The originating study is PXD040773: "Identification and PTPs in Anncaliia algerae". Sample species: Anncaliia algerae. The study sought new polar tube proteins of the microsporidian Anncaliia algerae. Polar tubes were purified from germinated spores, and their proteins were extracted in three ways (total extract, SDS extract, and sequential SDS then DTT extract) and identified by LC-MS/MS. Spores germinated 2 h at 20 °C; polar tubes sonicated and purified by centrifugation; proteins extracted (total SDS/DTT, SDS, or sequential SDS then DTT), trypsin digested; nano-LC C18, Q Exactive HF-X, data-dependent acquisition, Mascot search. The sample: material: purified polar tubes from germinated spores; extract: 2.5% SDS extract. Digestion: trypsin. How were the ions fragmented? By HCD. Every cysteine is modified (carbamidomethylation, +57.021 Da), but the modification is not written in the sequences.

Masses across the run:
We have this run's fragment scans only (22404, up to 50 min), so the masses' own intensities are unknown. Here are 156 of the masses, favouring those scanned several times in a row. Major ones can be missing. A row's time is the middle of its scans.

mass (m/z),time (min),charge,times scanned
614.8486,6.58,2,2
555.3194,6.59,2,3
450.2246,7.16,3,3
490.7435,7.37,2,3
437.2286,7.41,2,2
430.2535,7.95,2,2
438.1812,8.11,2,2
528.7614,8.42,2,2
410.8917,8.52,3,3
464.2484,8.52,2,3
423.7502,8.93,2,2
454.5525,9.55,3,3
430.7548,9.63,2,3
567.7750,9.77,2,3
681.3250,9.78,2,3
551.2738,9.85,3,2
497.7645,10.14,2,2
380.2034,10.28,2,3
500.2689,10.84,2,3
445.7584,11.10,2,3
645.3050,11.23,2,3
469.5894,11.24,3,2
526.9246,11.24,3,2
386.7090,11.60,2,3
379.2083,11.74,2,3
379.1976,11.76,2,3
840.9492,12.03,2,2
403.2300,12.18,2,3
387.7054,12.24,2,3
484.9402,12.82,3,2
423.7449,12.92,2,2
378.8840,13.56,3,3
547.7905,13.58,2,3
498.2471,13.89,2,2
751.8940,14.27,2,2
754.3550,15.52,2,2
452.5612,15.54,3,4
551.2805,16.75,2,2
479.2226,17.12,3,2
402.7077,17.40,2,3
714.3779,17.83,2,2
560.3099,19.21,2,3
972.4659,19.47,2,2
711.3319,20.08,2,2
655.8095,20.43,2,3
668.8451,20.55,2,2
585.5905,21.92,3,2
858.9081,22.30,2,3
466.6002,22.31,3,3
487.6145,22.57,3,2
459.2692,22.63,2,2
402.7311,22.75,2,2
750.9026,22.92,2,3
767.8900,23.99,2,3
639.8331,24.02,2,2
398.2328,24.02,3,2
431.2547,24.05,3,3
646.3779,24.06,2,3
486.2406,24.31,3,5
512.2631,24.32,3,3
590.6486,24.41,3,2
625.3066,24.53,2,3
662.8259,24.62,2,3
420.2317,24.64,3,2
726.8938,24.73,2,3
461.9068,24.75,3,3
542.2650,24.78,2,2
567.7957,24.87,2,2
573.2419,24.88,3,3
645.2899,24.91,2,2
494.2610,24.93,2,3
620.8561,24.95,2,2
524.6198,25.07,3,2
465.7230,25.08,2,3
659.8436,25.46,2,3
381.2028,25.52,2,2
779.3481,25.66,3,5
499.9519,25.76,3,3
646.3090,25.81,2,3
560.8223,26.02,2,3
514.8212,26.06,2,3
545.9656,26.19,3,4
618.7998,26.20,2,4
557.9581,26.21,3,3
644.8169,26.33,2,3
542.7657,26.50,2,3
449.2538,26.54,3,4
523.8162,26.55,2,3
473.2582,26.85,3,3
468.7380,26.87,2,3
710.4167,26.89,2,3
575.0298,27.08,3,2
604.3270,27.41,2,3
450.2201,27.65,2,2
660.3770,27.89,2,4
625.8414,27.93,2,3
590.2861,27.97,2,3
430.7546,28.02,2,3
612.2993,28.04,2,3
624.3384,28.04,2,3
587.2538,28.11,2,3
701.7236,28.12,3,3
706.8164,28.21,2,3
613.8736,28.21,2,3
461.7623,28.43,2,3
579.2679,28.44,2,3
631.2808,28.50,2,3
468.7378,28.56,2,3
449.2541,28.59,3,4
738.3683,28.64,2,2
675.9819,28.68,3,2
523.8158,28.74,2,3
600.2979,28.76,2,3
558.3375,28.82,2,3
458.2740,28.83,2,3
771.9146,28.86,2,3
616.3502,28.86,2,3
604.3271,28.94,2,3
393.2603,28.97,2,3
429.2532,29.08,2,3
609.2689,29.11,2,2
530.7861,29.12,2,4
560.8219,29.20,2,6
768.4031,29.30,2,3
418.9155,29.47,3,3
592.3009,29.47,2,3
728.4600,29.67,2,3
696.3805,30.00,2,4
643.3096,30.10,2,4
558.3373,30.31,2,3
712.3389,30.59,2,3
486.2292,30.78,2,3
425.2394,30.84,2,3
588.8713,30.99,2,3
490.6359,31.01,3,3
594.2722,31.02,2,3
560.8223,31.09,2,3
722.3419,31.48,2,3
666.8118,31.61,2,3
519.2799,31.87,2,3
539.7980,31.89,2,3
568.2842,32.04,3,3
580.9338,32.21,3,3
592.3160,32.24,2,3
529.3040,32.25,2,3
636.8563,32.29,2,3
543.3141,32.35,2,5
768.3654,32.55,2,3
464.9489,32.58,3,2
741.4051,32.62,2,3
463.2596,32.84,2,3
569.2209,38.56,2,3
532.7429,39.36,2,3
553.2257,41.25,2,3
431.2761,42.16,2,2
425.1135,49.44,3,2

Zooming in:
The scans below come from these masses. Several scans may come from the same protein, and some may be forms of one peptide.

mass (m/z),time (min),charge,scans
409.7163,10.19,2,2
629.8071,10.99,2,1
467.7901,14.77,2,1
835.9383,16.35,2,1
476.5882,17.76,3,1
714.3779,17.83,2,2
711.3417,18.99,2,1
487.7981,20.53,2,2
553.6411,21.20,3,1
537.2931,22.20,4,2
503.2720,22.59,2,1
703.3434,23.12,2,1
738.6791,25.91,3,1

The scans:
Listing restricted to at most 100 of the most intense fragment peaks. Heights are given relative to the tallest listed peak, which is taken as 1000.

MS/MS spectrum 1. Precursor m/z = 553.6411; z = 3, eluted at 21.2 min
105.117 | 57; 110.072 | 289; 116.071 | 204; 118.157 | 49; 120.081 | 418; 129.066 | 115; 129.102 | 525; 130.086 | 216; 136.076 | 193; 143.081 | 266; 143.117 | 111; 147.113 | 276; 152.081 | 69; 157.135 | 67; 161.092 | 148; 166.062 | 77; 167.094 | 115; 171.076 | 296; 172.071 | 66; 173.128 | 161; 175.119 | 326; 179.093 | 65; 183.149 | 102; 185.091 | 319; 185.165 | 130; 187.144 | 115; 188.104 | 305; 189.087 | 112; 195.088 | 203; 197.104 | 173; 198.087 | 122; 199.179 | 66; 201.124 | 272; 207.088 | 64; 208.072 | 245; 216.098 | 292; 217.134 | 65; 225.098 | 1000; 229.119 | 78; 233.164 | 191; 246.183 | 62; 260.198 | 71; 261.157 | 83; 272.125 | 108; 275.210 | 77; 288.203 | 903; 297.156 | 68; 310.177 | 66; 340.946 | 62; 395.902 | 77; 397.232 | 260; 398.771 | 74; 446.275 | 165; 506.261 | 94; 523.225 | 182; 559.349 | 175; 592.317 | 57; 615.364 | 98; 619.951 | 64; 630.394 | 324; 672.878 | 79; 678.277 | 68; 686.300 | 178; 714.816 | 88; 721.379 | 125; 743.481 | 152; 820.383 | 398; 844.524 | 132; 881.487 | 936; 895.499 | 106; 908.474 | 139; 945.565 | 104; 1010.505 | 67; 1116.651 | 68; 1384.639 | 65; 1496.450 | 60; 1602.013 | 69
Best match: NTVDLGNTTIALGNKK
Est. probability: 99%
Other possibilities: none
Ion assignments:
ion	m/z
y1	147.113
y2	275.210
y4	446.275
y5	559.349
y6	630.394
y7	743.481
y8	844.524
y9	945.565
y11	1116.651
y12++	615.364
y13++	672.878
b2	216.098
y1-H2O	129.102
y1-NH3	130.086
b2-H2O	198.087
b3-H2O	297.156
a2	188.104

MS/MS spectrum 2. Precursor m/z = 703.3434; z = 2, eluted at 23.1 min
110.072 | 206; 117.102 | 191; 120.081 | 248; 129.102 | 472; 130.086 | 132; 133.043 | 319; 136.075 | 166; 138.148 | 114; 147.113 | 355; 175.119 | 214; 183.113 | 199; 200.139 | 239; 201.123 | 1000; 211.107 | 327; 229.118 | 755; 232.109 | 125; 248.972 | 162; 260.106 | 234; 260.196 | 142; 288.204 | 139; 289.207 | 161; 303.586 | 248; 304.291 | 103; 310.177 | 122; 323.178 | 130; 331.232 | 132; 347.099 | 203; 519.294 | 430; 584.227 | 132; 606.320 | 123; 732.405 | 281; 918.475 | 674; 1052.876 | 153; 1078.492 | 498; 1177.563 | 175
Best match: EVVCGENVGMALK
Est. probability: 99%
Other possibilities: none
Ion assignments:
ion	m/z
y1	147.113
y2	260.196
y3	331.232
y5	519.294
y7	732.405
y9	918.475
y10	1078.492
y11	1177.563
b2	229.118
y1-H2O	129.102
y1-NH3	130.086
b2-H2O	211.107
b3-H2O	310.177
a2	201.123
internal VC-CO	232.109
internal VC	260.106
internal CGE	347.099
imm(C(cam))	133.043

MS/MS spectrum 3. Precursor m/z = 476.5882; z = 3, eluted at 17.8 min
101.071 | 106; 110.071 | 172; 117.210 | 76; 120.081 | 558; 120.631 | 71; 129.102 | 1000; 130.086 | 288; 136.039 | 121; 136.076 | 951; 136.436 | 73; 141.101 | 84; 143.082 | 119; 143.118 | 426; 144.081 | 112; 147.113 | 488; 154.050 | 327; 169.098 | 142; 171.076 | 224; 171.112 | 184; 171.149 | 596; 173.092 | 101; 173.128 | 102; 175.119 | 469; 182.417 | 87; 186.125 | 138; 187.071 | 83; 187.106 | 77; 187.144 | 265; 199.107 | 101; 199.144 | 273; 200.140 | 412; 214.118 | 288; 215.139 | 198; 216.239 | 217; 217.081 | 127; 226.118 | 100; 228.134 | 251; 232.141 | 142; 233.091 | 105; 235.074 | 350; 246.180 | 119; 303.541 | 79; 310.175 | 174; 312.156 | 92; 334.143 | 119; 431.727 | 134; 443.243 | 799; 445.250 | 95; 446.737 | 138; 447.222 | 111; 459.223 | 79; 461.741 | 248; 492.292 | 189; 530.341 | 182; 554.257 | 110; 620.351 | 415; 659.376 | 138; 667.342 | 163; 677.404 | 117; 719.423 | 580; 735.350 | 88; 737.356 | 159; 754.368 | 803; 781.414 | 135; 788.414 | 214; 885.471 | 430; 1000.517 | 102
Best match: VNITDPEELNKR
Est. probability: 99%
Other possibilities: none
Ion assignments:
ion	m/z
y1	175.119
y4	530.341
y5	659.376
y6	788.414
y7	885.471
y7++	443.243
y8	1000.517
b2	214.118
b3-NH3	310.175
a2	186.125

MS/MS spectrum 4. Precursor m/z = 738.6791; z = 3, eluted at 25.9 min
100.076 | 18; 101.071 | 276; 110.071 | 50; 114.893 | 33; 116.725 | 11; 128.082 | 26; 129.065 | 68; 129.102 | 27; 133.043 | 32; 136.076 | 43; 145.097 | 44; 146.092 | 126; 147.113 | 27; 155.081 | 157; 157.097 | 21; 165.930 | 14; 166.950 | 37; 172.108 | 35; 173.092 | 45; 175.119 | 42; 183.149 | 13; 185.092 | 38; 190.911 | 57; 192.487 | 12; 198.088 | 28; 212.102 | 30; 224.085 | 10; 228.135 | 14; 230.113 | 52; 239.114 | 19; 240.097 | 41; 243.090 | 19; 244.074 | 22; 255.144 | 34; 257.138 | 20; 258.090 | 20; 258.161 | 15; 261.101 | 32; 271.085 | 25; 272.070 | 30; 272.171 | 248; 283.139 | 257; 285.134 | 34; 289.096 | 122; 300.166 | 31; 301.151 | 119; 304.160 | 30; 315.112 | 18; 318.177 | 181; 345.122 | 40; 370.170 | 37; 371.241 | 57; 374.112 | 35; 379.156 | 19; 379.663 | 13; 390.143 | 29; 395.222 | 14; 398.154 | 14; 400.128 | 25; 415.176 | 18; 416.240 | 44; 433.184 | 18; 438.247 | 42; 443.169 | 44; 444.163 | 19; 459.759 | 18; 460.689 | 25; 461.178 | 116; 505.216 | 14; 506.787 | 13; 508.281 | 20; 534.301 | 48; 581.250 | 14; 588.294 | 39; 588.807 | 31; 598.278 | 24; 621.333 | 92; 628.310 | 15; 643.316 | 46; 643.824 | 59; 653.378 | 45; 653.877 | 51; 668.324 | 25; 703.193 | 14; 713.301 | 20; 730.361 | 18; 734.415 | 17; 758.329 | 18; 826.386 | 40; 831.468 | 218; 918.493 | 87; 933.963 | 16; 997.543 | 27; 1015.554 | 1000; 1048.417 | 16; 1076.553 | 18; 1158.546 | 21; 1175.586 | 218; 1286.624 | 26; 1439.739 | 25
Best match: HFPM[Oxidation]NNYQLNILDCPGHK
Est. probability: 90%
Other possibilities: none
Ion assignments:
ion	m/z
y1	147.113
y4	438.247
y5	598.278
y6	713.301
y7	826.386
b2	285.134
b6++	379.156
b7++	460.689
b8	1048.417
b9++	581.250
y1-H2O	129.102
a2	257.138
imm(Q)	101.071
imm(H)	110.071
imm(C(cam))	133.043
imm(Y)	136.076

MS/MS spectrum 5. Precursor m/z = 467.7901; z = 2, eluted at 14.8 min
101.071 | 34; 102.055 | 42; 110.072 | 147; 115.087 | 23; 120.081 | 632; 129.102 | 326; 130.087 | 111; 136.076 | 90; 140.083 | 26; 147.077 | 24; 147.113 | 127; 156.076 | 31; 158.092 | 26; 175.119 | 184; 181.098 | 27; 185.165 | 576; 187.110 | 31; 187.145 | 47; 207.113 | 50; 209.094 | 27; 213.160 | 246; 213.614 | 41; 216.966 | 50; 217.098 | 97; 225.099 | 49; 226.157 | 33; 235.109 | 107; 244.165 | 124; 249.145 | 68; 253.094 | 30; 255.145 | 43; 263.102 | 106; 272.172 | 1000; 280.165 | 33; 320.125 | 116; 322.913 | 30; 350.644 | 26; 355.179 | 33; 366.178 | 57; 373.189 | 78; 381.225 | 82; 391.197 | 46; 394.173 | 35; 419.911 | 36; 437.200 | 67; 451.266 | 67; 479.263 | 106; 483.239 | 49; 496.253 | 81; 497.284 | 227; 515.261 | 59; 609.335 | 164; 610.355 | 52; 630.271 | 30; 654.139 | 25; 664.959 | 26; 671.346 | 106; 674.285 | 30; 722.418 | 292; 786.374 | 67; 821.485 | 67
Best match: IVIIDHPK
Est. probability: 99%
Other possibilities: none
Ion assignments:
ion	m/z
y1	147.113
y2	244.165
y3	381.225
y4	496.253
y5	609.335
y6	722.418
y7	821.485
b2	213.160
y1-H2O	129.102
y1-NH3	130.087
y2-H2O	226.157
a2	185.165
internal IDH	366.178
internal IIDH	479.263
imm(H)	110.072

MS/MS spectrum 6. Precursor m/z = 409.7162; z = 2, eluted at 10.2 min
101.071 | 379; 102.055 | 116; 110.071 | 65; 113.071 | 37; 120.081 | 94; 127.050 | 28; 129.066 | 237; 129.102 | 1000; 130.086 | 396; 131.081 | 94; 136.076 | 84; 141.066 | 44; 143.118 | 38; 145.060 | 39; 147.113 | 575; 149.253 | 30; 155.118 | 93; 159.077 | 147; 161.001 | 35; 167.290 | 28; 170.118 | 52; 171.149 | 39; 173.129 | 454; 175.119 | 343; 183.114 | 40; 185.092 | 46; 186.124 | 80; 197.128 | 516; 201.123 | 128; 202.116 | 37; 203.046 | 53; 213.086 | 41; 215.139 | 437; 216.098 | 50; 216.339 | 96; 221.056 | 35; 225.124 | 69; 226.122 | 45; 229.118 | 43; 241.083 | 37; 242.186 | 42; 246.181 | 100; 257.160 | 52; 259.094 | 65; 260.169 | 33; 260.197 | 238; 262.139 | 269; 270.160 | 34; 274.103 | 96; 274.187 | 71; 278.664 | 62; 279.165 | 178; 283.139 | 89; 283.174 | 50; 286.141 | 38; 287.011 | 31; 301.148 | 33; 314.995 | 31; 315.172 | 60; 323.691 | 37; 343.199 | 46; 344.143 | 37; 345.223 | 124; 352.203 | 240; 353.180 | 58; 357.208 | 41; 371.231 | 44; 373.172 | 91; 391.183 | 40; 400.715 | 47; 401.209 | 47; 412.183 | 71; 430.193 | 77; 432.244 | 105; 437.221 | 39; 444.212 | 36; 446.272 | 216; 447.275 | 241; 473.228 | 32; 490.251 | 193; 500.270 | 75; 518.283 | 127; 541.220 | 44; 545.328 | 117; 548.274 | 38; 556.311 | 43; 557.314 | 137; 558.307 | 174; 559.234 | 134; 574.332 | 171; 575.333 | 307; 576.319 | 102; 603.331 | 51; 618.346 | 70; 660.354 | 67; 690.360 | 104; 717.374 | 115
Best match: TGDIGEVK
Est. probability: 95%
Other possibilities: none
Ion assignments:
ion	m/z
y1	147.113
y2	246.181
y4	432.244
y5	545.328
y6	660.354
y7	717.374
b2	159.077
b3	274.103
b5	444.212
y1-H2O	129.102
y1-NH3	130.086
b2-H2O	141.066
a2	131.081
imm(E)	102.055

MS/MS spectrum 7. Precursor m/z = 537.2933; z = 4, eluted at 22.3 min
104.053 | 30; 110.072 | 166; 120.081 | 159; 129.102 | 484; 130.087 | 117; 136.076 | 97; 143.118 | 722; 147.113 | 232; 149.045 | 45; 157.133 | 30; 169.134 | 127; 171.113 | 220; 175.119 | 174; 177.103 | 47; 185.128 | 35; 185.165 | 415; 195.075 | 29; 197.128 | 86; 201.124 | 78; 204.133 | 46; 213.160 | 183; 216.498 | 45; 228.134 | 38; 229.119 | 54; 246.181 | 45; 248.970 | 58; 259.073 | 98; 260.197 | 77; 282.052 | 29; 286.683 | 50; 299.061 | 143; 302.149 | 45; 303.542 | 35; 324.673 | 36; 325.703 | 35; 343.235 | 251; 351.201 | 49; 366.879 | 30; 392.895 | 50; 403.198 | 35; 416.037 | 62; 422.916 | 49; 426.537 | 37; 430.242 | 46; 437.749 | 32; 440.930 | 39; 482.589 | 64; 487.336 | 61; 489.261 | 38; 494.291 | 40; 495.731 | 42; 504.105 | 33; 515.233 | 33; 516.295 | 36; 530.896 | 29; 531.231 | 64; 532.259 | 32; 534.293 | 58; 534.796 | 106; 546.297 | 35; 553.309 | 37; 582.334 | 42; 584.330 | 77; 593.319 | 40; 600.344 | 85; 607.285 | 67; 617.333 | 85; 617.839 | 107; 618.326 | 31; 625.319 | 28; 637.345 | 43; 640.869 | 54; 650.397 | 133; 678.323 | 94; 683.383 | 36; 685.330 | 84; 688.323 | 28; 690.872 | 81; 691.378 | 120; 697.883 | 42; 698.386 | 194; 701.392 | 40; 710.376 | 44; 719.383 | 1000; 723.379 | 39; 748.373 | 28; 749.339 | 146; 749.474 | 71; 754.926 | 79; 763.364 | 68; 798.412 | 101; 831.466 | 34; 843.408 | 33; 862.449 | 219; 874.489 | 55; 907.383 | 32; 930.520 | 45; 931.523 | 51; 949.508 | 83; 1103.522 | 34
Best match: GIKPGFTPVM[Oxidation]DLGSHHIPVK
Est. probability: 90%
Other possibilities: none
Ion assignments:
ion	m/z
y1	147.113
y2	246.181
y3	343.235
y8	874.489
y8++	437.749
y9++	494.291
y11++	625.319
y13++	723.379
y13+++	482.589
b2	171.113
b6	600.344
b7	701.392
b7++	351.201
y1-H2O	129.102
y1-NH3	130.087
y11-CH4SO++	593.319
y13-CH4SO++	691.378
b6-H2O	582.334
b7-H2O	683.383
a2	143.118
internal PGF	302.149
internal PGFT	403.198
internal KPGF	430.242
imm(M)	104.053
imm(H)	110.072
imm(F)	120.081

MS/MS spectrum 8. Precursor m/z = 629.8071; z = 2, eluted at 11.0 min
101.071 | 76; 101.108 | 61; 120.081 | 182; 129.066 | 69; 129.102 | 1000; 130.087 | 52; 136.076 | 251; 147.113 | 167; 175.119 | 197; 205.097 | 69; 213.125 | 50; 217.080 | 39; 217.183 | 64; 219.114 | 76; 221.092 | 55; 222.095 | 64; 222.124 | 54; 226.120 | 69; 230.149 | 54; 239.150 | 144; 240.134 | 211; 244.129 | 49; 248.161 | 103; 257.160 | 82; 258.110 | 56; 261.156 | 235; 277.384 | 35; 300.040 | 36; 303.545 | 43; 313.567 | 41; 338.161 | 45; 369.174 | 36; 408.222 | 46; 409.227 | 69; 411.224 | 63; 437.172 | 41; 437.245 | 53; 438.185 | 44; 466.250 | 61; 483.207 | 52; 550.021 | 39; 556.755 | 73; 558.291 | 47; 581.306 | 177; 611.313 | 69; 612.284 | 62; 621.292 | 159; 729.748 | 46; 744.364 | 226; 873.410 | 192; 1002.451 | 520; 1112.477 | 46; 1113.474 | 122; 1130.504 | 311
Best match: KQEEYGSYVR
Est. probability: 99%
Other possibilities: none
Ion assignments:
ion	m/z
y1	175.119
y3	437.245
y5	581.306
y6	744.364
y7	873.410
y8	1002.451
y9	1130.504
b2	257.160
y9-NH3	1113.474
y9-H2O++	556.755
b2-H2O	239.150
b2-NH3	240.134
b3-NH3	369.174
a1	101.108
precursor-NH3++	621.292
internal YG	221.092
internal QE	258.110
imm(Q)	101.071
imm(Y)	136.076

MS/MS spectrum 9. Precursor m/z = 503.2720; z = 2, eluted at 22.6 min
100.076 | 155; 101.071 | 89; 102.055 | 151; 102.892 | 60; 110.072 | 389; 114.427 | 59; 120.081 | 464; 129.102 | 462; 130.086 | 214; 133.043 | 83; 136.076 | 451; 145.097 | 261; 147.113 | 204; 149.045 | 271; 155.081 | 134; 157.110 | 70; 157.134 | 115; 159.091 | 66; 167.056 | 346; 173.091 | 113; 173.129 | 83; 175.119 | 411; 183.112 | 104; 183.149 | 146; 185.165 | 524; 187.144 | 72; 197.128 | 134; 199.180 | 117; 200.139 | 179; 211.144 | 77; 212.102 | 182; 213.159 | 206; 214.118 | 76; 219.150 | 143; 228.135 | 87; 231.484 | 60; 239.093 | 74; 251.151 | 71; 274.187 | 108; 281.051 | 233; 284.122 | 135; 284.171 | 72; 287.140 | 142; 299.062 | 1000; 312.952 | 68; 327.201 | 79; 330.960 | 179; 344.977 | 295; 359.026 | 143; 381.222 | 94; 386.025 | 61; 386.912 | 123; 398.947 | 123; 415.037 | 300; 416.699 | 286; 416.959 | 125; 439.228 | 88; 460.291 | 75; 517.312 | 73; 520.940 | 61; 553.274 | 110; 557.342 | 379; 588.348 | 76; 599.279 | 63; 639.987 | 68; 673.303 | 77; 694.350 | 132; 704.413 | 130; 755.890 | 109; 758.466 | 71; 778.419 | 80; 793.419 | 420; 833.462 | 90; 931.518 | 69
Best match: ATEFPTLAR
Est. probability: 98%
Other possibilities: none
Ion assignments:
ion	m/z
y1	175.119
y4	460.291
y5	557.342
y6	704.413
y7	833.462
b2	173.091
y1-H2O	157.110
b2-H2O	155.081
b3-H2O	284.122
a2	145.097
imm(E)	102.055
imm(F)	120.081

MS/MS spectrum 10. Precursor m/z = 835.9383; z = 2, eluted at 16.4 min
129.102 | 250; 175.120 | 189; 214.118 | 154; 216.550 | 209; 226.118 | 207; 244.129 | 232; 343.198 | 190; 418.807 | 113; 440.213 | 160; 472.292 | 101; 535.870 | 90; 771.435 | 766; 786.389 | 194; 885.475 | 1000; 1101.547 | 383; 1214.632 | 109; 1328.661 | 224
Best match: DKVNITDPEELNKR
Est. probability: 90%
Other possibilities: none
Ion assignments:
ion	m/z
y1	175.120
y7	885.475
y9	1101.547
y10	1214.632
y11	1328.661
b2	244.129
b3	343.198
b7	786.389
b2-H2O	226.118
b4-NH3	440.213
internal VN	214.118

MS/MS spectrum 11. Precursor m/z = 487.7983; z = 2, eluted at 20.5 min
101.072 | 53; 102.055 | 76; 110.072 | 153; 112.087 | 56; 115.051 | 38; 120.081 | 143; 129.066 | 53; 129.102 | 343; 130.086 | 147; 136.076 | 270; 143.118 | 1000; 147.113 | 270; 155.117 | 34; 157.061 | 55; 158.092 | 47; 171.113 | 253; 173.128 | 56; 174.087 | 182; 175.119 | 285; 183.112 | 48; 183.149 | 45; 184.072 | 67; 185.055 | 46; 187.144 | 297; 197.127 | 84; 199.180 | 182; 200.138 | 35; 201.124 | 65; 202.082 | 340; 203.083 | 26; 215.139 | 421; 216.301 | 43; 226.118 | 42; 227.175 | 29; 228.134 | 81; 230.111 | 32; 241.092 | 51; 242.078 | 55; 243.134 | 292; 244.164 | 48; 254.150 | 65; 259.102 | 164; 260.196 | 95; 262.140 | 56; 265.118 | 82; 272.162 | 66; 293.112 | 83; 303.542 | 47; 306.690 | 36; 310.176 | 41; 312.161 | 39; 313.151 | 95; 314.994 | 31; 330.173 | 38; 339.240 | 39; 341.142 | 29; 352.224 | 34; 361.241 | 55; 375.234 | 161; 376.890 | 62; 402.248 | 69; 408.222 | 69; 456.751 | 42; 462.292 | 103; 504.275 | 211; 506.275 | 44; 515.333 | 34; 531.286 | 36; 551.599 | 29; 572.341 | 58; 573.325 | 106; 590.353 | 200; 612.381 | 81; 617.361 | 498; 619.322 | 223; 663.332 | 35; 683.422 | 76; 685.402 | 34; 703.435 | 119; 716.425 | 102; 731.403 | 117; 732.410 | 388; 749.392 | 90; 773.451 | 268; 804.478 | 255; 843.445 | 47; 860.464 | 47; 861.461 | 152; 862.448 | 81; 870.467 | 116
Best match: GITIQTTLK
Est. probability: 99%
Other possibilities: none
Ion assignments:
ion	m/z
y1	147.113
y2	260.196
y3	361.241
y4	462.292
y5	590.353
y6	703.435
y6++	352.224
y7	804.478
b2	171.113
b3	272.162
y1-H2O	129.102
y1-NH3	130.086
y5-H2O	572.341
y5-NH3	573.325
b3-H2O	254.150
a2	143.118
a3	244.164
imm(Q)	101.072

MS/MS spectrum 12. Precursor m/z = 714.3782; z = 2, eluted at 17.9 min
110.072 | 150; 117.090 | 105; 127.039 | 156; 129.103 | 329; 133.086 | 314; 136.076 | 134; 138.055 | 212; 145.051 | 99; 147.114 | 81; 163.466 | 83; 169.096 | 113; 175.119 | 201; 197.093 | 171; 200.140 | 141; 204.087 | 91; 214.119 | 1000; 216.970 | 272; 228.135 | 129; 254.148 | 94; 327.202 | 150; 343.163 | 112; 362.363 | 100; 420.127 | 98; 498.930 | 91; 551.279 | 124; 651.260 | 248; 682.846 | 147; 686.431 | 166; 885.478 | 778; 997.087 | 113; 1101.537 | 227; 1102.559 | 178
The same neutral mass as scan 3, in a different charge state and at about the same time. Shared peaks include that scan's b2, y1 and y7.
Best match: VNITDPEELNKR
Est. probability: 90%
Other possibilities: none
Ion assignments:
ion	m/z
y1	175.119
y7	885.478
y9++	551.279
b2	214.119
b3	327.202
b2-NH3	197.093
internal NI-CO	200.140
internal NI	228.135

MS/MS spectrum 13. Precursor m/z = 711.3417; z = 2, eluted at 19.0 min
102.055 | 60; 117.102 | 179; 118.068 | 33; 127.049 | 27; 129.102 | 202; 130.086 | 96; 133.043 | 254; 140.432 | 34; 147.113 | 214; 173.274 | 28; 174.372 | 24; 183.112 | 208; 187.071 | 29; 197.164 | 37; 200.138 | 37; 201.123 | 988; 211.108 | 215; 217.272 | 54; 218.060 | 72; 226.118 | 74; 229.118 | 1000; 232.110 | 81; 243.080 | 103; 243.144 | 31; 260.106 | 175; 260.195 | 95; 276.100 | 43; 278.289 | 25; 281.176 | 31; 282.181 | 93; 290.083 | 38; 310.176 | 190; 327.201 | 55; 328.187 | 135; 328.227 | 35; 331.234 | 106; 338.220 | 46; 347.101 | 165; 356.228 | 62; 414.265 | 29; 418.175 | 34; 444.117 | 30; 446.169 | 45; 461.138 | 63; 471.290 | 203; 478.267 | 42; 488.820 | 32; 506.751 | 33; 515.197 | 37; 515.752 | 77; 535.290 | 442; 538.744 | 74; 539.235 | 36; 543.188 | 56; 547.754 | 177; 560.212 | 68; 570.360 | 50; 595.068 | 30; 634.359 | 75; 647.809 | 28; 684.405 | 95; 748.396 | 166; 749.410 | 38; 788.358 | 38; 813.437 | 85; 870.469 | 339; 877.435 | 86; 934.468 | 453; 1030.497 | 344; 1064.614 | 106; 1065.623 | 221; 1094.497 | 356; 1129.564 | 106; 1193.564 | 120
Against scan 2, the neutral mass is about 16.00 Da heavier. The peaks in common include scan 2's b2, y1, y2 and y3. Shifted by that mass: that scan's y5 to 535.290, y7 to 748.396, y9 to 934.468, y10 to 1094.497, y11 to 1193.564.
Best match: EVVCGENVGM[Oxidation]ALK
Est. probability: 99%
Other possibilities: none
Ion assignments:
ion	m/z
y1	147.113
y2	260.195
y3	331.234
y4	478.267
y5	535.290
y6	634.359
y7	748.396
y9	934.468
y10	1094.497
y10++	547.754
y11	1193.564
b2	229.118
b3	328.187
y1-H2O	129.102
y1-NH3	130.086
y5-CH4SO	471.290
y6-CH4SO	570.360
y7-CH4SO	684.405
y9-CH4SO	870.469
y10-CH4SO	1030.497
y10-CH4SO++	515.752
y10-H2O++	538.744
y10-NH3++	539.235
y11-CH4SO	1129.564
b2-H2O	211.108
b3-H2O	310.176
a1	102.055
a2	201.123
internal GE	187.071
internal CG	218.060
internal VC-CO	232.110
internal VC	260.106
internal GM[Oxidation]A	276.100
internal CGE	347.101
internal NVGM[Oxidation]	418.175
internal VCGE	446.169
imm(C(cam))	133.043

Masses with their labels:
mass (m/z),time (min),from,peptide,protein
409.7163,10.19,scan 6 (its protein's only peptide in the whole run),TGDIGEVK,AMP-dependent synthetase/ligase domain-containing protein (A0A059F4M4) (rests on one peptide)
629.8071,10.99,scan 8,KQEEYGSYVR,Uncharacterized protein (A0A059EYU3)
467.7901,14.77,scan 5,IVIIDHPK,Tr-type G domain-containing protein (A0A059EYL3)
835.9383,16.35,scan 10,DKVNITDPEELNKR,Tr-type G domain-containing protein (A0A059EYL3)
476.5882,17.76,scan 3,VNITDPEELNKR,Tr-type G domain-containing protein (A0A059EYL3)
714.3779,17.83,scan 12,VNITDPEELNKR,Tr-type G domain-containing protein (A0A059EYL3)
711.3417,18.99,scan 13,EVVCGENVGM[Oxidation]ALK,Tr-type G domain-containing protein (A0A059EYL3)
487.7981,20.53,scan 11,GITIQTTLK,Tr-type G domain-containing protein (A0A059EYL3)
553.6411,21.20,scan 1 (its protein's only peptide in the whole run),NTVDLGNTTIALGNKK,Proteasome alpha-type subunits domain-containing protein (A0A059F4L7) (rests on one peptide)
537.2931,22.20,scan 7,GIKPGFTPVM[Oxidation]DLGSHHIPVK,Tr-type G domain-containing protein (A0A059EYL3)
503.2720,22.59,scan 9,ATEFPTLAR,Tr-type G domain-containing protein (A0A059EYL3)
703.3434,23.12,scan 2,EVVCGENVGMALK,Tr-type G domain-containing protein (A0A059EYL3)
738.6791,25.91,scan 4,HFPM[Oxidation]NNYQLNILDCPGHK,Tr-type G domain-containing protein (A0A059EYL3)

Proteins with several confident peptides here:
- Scans 2, 3, 4, 5, 7, 9, 10, 11, 12 and 13: 8 peptides of Tr-type G domain-containing protein (H312_02492, A0A059EYL3). These scans cover residues 74-100, 316-328, 362-389, 401-414 and 432-440 of its 482 residues.